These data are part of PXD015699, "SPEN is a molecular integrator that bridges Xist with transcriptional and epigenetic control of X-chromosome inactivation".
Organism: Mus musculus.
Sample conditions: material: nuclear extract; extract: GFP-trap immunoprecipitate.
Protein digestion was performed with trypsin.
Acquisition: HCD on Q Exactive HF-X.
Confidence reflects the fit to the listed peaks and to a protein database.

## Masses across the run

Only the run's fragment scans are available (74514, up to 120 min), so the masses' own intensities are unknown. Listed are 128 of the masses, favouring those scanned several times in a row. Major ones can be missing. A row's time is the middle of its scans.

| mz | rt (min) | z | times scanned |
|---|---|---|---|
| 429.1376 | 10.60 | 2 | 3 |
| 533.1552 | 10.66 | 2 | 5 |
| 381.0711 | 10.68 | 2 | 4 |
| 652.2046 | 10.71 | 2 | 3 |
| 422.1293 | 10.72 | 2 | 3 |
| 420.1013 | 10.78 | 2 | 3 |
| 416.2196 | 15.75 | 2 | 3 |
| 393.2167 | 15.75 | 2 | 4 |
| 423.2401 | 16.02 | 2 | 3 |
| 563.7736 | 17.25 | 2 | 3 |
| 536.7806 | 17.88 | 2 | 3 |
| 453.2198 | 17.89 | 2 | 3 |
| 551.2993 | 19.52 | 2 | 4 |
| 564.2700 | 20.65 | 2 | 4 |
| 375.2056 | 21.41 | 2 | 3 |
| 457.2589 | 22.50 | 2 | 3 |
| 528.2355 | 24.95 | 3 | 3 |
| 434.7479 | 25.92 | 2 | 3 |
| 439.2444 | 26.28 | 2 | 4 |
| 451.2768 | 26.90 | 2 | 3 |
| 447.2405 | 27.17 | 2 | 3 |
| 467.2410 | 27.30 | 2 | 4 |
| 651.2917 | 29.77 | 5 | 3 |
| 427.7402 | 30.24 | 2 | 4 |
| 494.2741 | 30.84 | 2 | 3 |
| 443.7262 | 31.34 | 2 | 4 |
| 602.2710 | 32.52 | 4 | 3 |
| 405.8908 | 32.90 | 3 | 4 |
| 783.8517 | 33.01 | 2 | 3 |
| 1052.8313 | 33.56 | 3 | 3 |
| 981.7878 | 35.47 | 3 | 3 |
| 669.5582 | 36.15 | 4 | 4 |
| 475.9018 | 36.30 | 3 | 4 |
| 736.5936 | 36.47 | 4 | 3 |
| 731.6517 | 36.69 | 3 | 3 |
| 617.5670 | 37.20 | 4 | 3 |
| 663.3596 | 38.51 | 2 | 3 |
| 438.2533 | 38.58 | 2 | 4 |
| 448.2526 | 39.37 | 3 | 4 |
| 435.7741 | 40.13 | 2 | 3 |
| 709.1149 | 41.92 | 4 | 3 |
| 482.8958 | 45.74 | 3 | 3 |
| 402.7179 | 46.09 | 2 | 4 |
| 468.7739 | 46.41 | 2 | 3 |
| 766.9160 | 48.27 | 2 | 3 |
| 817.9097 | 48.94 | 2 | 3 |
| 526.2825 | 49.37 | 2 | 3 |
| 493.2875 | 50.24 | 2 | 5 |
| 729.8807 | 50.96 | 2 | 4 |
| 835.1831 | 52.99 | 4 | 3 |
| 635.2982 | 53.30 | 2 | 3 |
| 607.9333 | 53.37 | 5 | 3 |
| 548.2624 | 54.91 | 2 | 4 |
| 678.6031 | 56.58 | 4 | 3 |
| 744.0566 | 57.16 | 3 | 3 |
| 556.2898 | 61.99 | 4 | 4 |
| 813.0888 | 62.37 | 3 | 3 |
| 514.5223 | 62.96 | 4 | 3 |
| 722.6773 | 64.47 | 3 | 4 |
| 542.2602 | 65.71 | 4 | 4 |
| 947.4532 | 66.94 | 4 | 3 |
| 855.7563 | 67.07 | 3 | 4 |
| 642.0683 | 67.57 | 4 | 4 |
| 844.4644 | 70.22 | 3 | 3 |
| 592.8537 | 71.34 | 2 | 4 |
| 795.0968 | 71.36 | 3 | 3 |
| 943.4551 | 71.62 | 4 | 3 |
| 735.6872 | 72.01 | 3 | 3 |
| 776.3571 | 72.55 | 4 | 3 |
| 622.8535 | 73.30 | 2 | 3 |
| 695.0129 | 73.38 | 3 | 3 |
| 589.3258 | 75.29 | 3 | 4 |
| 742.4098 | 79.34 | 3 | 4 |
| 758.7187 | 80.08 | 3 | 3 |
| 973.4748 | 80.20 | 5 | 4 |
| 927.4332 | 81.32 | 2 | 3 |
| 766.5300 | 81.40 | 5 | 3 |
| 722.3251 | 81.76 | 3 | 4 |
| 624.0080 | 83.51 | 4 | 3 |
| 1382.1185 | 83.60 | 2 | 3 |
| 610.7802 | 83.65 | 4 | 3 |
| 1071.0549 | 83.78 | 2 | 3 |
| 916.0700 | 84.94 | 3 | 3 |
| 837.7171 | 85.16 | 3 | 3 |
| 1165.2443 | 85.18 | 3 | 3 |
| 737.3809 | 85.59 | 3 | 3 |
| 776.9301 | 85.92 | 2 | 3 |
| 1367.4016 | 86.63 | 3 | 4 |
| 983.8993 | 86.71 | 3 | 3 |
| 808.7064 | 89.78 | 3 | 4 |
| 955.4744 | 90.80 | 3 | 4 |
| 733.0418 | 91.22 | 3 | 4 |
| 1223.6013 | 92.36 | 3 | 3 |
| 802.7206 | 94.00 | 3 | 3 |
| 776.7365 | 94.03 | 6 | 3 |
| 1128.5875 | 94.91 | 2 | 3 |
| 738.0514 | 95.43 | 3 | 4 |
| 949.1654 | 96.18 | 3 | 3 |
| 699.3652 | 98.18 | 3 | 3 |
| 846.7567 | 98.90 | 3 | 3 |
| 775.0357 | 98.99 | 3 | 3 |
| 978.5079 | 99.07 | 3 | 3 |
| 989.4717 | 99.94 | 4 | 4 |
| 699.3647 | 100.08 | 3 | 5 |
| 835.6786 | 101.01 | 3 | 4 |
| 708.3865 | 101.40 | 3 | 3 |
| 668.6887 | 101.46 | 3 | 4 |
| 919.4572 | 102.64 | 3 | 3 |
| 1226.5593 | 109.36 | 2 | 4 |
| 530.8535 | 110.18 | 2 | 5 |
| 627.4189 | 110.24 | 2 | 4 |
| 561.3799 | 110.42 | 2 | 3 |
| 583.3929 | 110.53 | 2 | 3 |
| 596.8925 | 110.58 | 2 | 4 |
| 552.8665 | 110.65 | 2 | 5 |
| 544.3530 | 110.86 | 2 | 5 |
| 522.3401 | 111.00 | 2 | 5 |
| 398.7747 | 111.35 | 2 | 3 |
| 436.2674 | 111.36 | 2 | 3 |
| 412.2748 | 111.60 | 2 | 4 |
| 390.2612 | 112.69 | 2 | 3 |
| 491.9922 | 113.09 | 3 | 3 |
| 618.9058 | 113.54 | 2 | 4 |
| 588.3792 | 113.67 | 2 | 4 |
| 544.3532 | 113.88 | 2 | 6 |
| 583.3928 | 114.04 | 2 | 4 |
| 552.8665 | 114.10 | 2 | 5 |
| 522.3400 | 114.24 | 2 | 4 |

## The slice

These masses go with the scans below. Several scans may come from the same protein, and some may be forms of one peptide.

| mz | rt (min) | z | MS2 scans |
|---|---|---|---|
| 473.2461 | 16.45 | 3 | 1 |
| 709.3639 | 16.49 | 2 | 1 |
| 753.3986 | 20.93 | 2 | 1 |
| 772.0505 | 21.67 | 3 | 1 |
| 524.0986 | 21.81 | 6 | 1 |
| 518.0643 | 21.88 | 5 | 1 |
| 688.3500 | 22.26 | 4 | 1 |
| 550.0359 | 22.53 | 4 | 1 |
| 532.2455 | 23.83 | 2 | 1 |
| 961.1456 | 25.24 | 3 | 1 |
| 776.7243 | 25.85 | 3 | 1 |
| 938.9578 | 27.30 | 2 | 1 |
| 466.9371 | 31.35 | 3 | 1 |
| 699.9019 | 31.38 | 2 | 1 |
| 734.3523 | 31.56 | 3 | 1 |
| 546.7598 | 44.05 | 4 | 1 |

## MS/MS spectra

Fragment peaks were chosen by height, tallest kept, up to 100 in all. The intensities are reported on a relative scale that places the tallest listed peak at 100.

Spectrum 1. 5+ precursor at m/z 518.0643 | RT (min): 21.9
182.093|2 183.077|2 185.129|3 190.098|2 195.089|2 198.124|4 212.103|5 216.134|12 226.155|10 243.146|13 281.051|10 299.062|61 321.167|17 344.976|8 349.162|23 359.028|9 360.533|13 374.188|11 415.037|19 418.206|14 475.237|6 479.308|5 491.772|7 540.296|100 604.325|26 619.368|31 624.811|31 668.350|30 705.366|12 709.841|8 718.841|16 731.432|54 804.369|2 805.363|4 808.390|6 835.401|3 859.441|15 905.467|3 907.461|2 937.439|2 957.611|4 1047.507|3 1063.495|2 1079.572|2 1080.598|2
Peptide candidates:
1) GGKMPGGPKPGGGPGM[Oxidation]GAPGGHPKPPHR (confidence 45%)
2) GGKM[Oxidation]PGGPKPGGGPGMGAPGGHPKPPHR (confidence 30%)
The site of the modification is ambiguous.
Marked peaks for the leading candidate:
195.089 → int GH
212.103 → int PGG
226.155 → int PK
243.146 → b3+
349.162 → int PGGH
360.533 → y10+++
374.188 → b4+
491.772 → y9++
540.296 → y10++
604.325 → y12++
709.841 → b17-H2O++
718.841 → b17++
731.432 → y6+

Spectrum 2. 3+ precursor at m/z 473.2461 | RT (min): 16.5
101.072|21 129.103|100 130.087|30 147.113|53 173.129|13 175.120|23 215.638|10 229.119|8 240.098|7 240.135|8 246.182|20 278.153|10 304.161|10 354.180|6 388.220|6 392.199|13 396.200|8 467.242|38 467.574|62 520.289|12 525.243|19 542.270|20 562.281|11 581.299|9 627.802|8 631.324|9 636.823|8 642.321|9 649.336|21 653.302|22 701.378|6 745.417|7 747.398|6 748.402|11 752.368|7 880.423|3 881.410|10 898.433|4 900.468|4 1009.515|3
Peptide candidates:
1) QQREQVEKNMK (confidence 99%)
Marked peaks:
101.072 → a1+
129.103 → y1-H2O+
130.087 → y1-NH3+
147.113 → y1+
229.119 → int VE
240.098 → b2-NH3+
278.153 → y2+
392.199 → y3+
396.200 → b3-NH3+
467.242 → p-H2O+++
467.574 → p-NH3+++
520.289 → y4+
525.243 → b4-NH3+
542.270 → b4+
562.281 → b9-NH3++
581.299 → y9++
627.802 → b10-NH3++
631.324 → y5-H2O+
636.823 → y10-NH3++
649.336 → y5+
653.302 → b5-NH3+
748.402 → y6+
752.368 → b6-NH3+
880.423 → b7-H2O+
881.410 → b7-NH3+
898.433 → b7+
1009.515 → b8-NH3+

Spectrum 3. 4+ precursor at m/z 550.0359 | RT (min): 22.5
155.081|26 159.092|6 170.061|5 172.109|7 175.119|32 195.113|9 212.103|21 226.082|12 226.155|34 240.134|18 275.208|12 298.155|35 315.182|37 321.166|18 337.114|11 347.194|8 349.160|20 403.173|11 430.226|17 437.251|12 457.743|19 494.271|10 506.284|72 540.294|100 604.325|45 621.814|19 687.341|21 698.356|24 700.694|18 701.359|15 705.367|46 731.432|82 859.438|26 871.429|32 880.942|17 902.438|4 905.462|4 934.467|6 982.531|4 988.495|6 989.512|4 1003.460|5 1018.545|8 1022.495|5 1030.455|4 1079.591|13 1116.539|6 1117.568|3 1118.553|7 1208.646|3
Peptide candidates:
1) PGGPKPGGGPGMGAPGGHPKPPHR (confidence 99%)
Marked peaks:
155.081 → b2+
175.119 → y1+
195.113 → int PP
212.103 → b3+
226.155 → int PK
349.160 → int PGGH
430.226 → b11++
437.251 → b5+
494.271 → int PKPGGG
506.284 → y4+
540.294 → y10++
604.325 → y12++
698.356 → y14++
700.694 → y23+++
705.367 → b9+
731.432 → y6+
859.438 → b11+
880.942 → y19++
934.467 → b22-H2O++
982.531 → y9+
1079.591 → y10+

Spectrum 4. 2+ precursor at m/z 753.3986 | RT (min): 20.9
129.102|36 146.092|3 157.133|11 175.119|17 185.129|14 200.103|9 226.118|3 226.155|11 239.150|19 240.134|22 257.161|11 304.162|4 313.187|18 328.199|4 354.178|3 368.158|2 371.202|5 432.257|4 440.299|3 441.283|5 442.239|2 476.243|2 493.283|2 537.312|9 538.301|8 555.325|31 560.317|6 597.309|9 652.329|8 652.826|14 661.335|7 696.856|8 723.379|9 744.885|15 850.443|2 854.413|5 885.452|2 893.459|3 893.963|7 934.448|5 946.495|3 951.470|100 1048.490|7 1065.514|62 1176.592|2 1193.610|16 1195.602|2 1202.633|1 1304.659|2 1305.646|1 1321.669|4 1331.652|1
Peptide candidates:
1) LAQKNPMYQKER (confidence 99%)
Marked peaks:
157.133 → a2+
175.119 → y1+
185.129 → b2+
200.103 → int AQ
257.161 → int QK
304.162 → y2+
313.187 → b3+
328.199 → int AQK
371.202 → int QKN
432.257 → y3+
441.283 → b4+
442.239 → int AQKN
476.243 → y7++
537.312 → b5-H2O+
538.301 → b5-NH3+
555.325 → b5+
560.317 → y4+
597.309 → y9++
652.329 → y10-H2O++
652.826 → y10-NH3++
661.335 → y10++
696.856 → y11++
723.379 → y5+
744.885 → p-NH3++
854.413 → y6+
934.448 → y7-NH3+
951.470 → y7+
1048.490 → y8-NH3+
1065.514 → y8+
1176.592 → y9-NH3+
1193.610 → y9+
1202.633 → b10+
1321.669 → y10+

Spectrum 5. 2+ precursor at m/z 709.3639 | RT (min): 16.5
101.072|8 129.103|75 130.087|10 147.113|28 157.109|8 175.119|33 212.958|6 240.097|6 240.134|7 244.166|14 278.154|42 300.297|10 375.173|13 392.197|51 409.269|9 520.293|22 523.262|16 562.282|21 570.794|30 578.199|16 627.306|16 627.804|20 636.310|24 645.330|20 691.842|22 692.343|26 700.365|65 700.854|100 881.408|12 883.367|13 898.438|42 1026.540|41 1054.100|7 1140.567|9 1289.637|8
Same neutral mass as scan 2, in a different charge state and at about the same time. The peaks in common include that scan's b7+, y1+, y2+, y3+ and y4+.
Peptide candidates:
1) QQREQVEKNMK (confidence 99%)
Marked peaks:
101.072 → a1+
129.103 → y1-H2O+
130.087 → y1-NH3+
147.113 → y1+
240.097 → b2-NH3+
278.154 → y2+
375.173 → y3-NH3+
392.197 → y3+
520.293 → y4+
562.282 → b9-NH3++
570.794 → b9++
627.306 → b10-H2O++
627.804 → b10-NH3++
636.310 → b10++
645.330 → y10++
700.365 → p-H2O++
700.854 → p-NH3++
881.408 → b7-NH3+
898.438 → b7+
1026.540 → b8+
1140.567 → b9+

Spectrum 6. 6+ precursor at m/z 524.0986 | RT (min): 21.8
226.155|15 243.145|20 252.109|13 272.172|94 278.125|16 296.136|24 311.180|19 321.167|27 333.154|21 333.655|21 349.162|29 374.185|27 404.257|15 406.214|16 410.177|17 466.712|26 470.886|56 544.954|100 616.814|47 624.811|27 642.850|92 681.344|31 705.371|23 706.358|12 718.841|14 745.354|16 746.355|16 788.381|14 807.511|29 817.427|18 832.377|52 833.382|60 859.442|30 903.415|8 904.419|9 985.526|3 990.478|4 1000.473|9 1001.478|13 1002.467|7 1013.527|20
Peptide candidates:
1) GGKMPGGPKPGGGPGM[Oxidation]GAPGGHPKPPHRGGGEPR (confidence 50%)
2) GGKM[Oxidation]PGGPKPGGGPGMGAPGGHPKPPHRGGGEPR (confidence 10%)
The site of the modification is ambiguous.
Marked peaks for the leading candidate:
226.155 → int PK
243.145 → b3+
252.109 → int GGH
272.172 → y2+
333.154 → b8-NH3++
349.162 → int PGGH
374.185 → b4+
544.954 → y16+++
616.814 → b15++
642.850 → y12++
718.841 → b17++
745.354 → b18-H2O++

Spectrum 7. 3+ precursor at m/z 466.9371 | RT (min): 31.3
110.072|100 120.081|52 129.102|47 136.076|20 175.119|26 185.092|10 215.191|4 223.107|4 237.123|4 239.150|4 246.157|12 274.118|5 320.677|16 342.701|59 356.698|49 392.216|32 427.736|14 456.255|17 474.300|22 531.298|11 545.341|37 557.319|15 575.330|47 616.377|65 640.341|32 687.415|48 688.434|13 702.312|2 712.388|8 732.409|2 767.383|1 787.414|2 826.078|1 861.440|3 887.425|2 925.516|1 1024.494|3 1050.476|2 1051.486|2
Peptide candidates:
1) VRFATHAAALSVR (confidence 99%)
Marked peaks:
110.072 → Imm-H
120.081 → b2-NH3++
175.119 → y1+
239.150 → b2-NH3+
356.698 → b6++
392.216 → b7++
427.736 → b8++
474.300 → y4+
545.341 → y5+
557.319 → b5-H2O+
575.330 → b5+
616.377 → y6+
687.415 → y7+
712.388 → b6+

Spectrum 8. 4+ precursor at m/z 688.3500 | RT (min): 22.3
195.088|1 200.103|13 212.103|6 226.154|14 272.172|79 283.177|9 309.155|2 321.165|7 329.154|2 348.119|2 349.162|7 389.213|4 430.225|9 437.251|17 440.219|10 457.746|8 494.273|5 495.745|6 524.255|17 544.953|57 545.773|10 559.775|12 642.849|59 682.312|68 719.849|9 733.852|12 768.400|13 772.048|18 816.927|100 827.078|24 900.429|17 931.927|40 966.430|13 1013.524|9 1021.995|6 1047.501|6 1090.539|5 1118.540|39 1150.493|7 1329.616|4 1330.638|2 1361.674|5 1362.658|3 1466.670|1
Relative to scan 3, the neutral mass is about 553.26 Da heavier. Recurring here: scan 3's b3+, b5+ and b11++. Shifted by that mass, divided by the ion's charge: that scan's y10++ to 816.927 (y16++ here).
Peptide candidates:
1) PGGPKPGGGPGMGAPGGHPKPPHRGGGEPR (confidence 90%)
Marked peaks:
195.088 → int GH
212.103 → b3+
226.154 → int PK
272.172 → y2+
283.177 → int GPK
309.155 → b4+
349.162 → int PGGH
430.225 → b11++
437.251 → b5+
494.273 → int PKPGGG
495.745 → b12++
524.255 → b13++
544.953 → y16+++
559.775 → b14++
642.849 → y12++
733.852 → b18++
768.400 → y15++
772.048 → y25+++
816.927 → y16++
827.078 → b28+++
1047.501 → b13+
1090.539 → a14+
1118.540 → b14+

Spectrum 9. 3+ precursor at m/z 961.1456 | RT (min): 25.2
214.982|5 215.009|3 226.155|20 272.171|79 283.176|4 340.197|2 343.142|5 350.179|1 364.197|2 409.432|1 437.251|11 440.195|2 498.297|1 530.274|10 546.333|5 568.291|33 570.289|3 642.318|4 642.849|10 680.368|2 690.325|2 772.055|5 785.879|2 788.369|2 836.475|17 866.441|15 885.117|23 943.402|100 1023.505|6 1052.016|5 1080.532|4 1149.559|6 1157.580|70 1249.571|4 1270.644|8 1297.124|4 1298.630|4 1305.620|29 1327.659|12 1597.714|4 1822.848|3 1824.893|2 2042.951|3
Relative to scan 8, this peptide measures about 131.04 Da heavier. Recurring here: that scan's y2+ and y12++. Moved by the same mass: scan 8's b3+ to 343.142 (b4+ here), b4+ to 440.195 (b5+ here), b5+ to 568.291 (b6+ here), b14+ to 1249.571 (b15+ here).
Peptide candidates:
1) MPGGPKPGGGPGMGAPGGHPKPPHRGGGEPR (confidence 90%)
Marked peaks:
226.155 → int PK
272.171 → y2+
283.176 → int GPK
340.197 → int GGPK
343.142 → b4+
437.251 → int PGGPK
440.195 → b5+
530.274 → y10++
568.291 → b6+
642.849 → y12++
885.117 → y29+++
1023.505 → y21++
1052.016 → y22++
1080.532 → y23++
1157.580 → y25++
1249.571 → b15+
1297.124 → b29-NH3++
1305.620 → b29++
1597.714 → b19+
1822.848 → b21+

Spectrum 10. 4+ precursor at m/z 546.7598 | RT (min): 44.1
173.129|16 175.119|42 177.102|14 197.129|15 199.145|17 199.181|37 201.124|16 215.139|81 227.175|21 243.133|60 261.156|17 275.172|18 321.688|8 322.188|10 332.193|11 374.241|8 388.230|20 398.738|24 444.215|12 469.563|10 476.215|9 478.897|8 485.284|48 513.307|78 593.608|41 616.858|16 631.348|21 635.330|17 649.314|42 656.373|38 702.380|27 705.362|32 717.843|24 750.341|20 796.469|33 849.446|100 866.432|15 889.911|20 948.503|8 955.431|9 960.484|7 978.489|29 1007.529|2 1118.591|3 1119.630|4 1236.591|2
Peptide candidates:
1) [Gln->pyro-Glu]-QEELRRMEELHSQEMQK (confidence 90%)
Marked peaks:
275.172 → y2+
478.897 → b11+++
593.608 → b14+++
649.314 → b10++
717.843 → b11++
750.341 → y6+
889.911 → b14++
955.431 → b15++
Probably mixed in: IEFAEQINK [z=2] - b2+ 243.133, y2+ 261.156, y3+ 374.241, y6+ 702.380, y7+ 849.446, y8+ 978.489

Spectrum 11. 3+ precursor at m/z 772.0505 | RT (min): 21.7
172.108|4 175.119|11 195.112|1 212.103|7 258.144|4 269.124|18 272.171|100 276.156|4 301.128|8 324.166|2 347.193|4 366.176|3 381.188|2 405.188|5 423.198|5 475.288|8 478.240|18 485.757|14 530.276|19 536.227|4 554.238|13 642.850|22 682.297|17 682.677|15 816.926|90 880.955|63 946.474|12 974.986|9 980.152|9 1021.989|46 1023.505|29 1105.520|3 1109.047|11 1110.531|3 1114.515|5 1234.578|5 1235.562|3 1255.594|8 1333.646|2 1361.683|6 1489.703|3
Against scan 8, the neutral mass is about 436.24 Da lighter. Recurring here: scan 8's b3+, y2+, y12++ and y16++. Shifted by that mass: that scan's b14+ to 682.297 (b9+ here).
Peptide candidates:
1) PGGGPGMGAPGGHPKPPHRGGGEPR (confidence 90%)
Marked peaks:
175.119 → y1+
195.112 → int PP
212.103 → b3+
269.124 → b4+
272.171 → y2+
366.176 → b5+
405.188 → b6-H2O+
423.198 → b6+
530.276 → y10++
536.227 → b7-H2O+
554.238 → b7+
642.850 → y12++
682.297 → b9+
816.926 → y16++
880.955 → y18++
946.474 → y19++
974.986 → y20++
1021.989 → b23++
1023.505 → y21++
1109.047 → y24++
1255.594 → b15+

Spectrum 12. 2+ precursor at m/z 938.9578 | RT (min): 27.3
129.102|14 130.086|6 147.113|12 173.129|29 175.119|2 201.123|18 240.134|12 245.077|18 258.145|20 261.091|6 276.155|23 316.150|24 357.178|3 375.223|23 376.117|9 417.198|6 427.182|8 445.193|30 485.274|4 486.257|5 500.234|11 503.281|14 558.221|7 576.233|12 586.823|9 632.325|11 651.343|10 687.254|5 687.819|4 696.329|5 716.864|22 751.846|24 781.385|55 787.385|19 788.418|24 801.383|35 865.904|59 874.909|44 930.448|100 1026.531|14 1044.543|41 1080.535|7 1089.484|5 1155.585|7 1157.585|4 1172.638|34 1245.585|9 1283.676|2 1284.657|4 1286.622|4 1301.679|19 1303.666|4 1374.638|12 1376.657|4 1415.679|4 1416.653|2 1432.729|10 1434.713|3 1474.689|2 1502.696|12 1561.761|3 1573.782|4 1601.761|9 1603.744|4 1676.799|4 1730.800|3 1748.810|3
Peptide candidates:
1) SLDEMEKQQREQVEK (confidence 99%)
Marked peaks:
129.102 → y1-H2O+
130.086 → y1-NH3+
147.113 → y1+
173.129 → a2+
201.123 → b2+
245.077 → int DE
258.145 → y2-H2O+
261.091 → int EM
276.155 → y2+
316.150 → b3+
357.178 → int EQV
375.223 → y3+
376.117 → int DEM
417.198 → a4+
427.182 → b4-H2O+
445.193 → b4+
485.274 → y4-H2O+
486.257 → y4-NH3+
503.281 → y4+
558.221 → b5-H2O+
576.233 → b5+
586.823 → y9++
632.325 → y5+
651.343 → y10++
687.819 → b11++
716.864 → y11++
751.846 → b12++
781.385 → y12++
788.418 → y6+
801.383 → b13++
865.904 → b14++
930.448 → p-NH3++
1026.531 → y8-H2O+
1044.543 → y8+
1089.484 → b9+
1172.638 → y9+
1245.585 → b10+
1283.676 → y10-H2O+
1284.657 → y10-NH3+
1301.679 → y10+
1374.638 → b11+
1432.729 → y11+
1474.689 → a12+
1502.696 → b12+
1561.761 → y12+
1601.761 → b13+
1676.799 → y13+
1730.800 → b14+

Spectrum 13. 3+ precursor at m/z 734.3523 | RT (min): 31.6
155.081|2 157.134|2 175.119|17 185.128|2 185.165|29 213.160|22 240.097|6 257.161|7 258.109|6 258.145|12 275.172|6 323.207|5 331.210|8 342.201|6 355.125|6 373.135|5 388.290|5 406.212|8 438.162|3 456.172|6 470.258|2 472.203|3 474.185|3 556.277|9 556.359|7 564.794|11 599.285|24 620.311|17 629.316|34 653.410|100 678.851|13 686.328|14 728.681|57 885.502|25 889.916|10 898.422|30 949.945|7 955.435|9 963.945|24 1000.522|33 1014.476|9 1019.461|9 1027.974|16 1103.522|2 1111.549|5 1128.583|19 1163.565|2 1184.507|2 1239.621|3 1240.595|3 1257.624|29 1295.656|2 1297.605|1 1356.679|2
Relative to scan 10, this peptide measures about 17.02 Da heavier. The peaks in common include scan 10's y2+. Moved by the same mass, divided by the ion's charge: scan 10's b14++ to 898.422, b15++ to 963.945.
Peptide candidates:
1) QEELRRMEELHSQEMQK (confidence 90%)
Marked peaks:
240.097 → b2-H2O+
257.161 → y2-H2O+
258.109 → b2+
258.145 → y2-NH3+
275.172 → y2+
406.212 → y3+
728.681 → p-NH3+++
889.916 → b14-NH3++
898.422 → b14++
955.435 → b15-NH3++
963.945 → b15++
1019.461 → b16-NH3++
1027.974 → b16++

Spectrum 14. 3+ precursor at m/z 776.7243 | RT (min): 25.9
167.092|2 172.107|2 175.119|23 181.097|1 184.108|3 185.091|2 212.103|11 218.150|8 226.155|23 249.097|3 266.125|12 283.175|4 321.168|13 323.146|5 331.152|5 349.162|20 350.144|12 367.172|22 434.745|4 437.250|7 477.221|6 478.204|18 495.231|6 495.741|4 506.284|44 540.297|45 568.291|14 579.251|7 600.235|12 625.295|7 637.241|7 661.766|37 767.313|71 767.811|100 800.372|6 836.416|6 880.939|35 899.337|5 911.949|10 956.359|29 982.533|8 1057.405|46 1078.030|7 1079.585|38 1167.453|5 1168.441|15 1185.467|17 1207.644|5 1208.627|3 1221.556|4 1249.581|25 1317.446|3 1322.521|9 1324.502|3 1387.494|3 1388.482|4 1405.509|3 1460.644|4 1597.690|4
Relative to scan 3, the neutral mass is about 131.04 Da heavier. Recurring here: scan 3's y1+, y4+, y9+, y10+, y10++ and y19++. Moved by the same mass, divided by the ion's charge: scan 3's b5+ to 568.291 (b6+ here), b9+ to 836.416 (b10+ here), b11++ to 495.741 (b12++ here).
Peptide candidates:
1) MPGGPKPGGGPGMGAPGGHPKPPHR (confidence 90%)
Marked peaks:
175.119 → y1+
212.103 → int PGG
283.175 → int GPK
349.162 → int PGGH
434.745 → y7++
437.250 → int PGGPK
495.741 → b12++
506.284 → y4+
540.297 → y10++
568.291 → b6+
625.295 → b15++
836.416 → b10+
880.939 → y19++
911.949 → b21++
982.533 → y9+
1079.585 → y10+
1207.644 → y12+
1249.581 → b15+

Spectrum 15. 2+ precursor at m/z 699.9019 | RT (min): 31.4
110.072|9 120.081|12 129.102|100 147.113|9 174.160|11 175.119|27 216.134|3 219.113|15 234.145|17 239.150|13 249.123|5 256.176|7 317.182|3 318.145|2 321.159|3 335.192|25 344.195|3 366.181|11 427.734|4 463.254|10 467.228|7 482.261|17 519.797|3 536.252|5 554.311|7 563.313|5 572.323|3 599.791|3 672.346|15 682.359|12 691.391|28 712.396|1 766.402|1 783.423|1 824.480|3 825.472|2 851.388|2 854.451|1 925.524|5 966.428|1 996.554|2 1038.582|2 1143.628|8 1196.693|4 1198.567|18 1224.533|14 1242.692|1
Same neutral mass as scan 7, at another charge and at about the same time. The peaks in common include scan 7's b6+, b8++ and y1+.
Peptide candidates:
1) VRFATHAAALSVR (confidence 99%)
Marked peaks:
110.072 → Imm-H
120.081 → Imm-F
175.119 → y1+
239.150 → b2-NH3+
256.176 → b2+
344.195 → y3-NH3+
427.734 → b8++
463.254 → b9++
519.797 → b10++
554.311 → b11-H2O++
563.313 → b11++
572.323 → y11++
691.391 → p-NH3++
712.396 → b6+
766.402 → b7-NH3+
783.423 → b7+
824.480 → y8+
854.451 → b8+
925.524 → y9+
996.554 → y10+
1038.582 → b10+
1143.628 → y11+

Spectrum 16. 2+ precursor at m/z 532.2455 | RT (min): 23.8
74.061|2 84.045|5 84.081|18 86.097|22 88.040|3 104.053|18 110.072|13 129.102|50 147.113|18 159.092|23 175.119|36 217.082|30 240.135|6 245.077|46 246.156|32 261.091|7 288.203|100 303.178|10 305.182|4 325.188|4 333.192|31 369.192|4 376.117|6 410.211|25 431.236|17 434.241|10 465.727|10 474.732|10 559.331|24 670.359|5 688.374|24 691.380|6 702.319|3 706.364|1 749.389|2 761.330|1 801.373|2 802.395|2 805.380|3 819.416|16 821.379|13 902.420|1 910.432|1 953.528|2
Peptide candidates:
1) DEMEKQQR (confidence 99%)
Marked peaks:
84.045 → Imm-E-H2O
84.081 → Imm-K-NH3
88.040 → a1+
104.053 → Imm-M
175.119 → y1+
217.082 → a2+
245.077 → b2+
261.091 → int EM
303.178 → y2+
376.117 → b3+
410.211 → y6++
431.236 → y3+
465.727 → y7-H2O++
474.732 → y7++
559.331 → y4+
670.359 → y5-H2O+
688.374 → y5+
802.395 → y6-NH3+
819.416 → y6+

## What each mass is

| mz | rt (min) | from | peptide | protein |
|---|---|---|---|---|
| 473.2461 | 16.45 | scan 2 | QQREQVEKNMK | Sfpq |
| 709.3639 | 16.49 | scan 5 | QQREQVEKNMK | Sfpq |
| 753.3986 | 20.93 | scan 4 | LAQKNPMYQKER | Sfpq |
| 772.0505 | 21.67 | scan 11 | PGGGPGMGAPGGHPKPPHRGGGEPR | Sfpq |
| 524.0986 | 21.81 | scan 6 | GGKMPGGPKPGGGPGM[Oxidation]GAPGGHPKPPHRGGGEPR (only a guess) | Sfpq, if the peptide is right |
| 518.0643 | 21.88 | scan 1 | GGKMPGGPKPGGGPGM[Oxidation]GAPGGHPKPPHR (only a guess) | Sfpq, if the peptide is right |
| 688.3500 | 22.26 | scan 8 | PGGPKPGGGPGMGAPGGHPKPPHRGGGEPR | Sfpq |
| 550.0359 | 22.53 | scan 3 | PGGPKPGGGPGMGAPGGHPKPPHR | Sfpq |
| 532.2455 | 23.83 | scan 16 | DEMEKQQR | Sfpq (or a close relative) |
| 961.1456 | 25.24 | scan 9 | MPGGPKPGGGPGMGAPGGHPKPPHRGGGEPR | Sfpq |
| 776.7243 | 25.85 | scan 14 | MPGGPKPGGGPGMGAPGGHPKPPHR | Sfpq |
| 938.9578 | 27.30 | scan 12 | SLDEMEKQQREQVEK | Sfpq |
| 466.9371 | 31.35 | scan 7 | VRFATHAAALSVR | Sfpq |
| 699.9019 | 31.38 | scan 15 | VRFATHAAALSVR | Sfpq |
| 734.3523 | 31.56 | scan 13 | QEELRRMEELHSQEMQK | Sfpq |
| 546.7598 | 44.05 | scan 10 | [Gln->pyro-Glu]-QEELRRMEELHSQEMQK | Sfpq |

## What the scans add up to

- Scans 2, 3, 4, 5, 7, 8, 9, 10, 11, 12, 13, 14, 15 and 16: 11 peptides of Splicing factor, proline- and glutamine-rich (Sfpq, Q8VIJ6). These scans cover residues 204-234, 356-368, 455-466, 488-505 and 535-551 of its 699 residues. 1 of the peptides could also come from a close relative. Scans 1 and 6 may belong here too.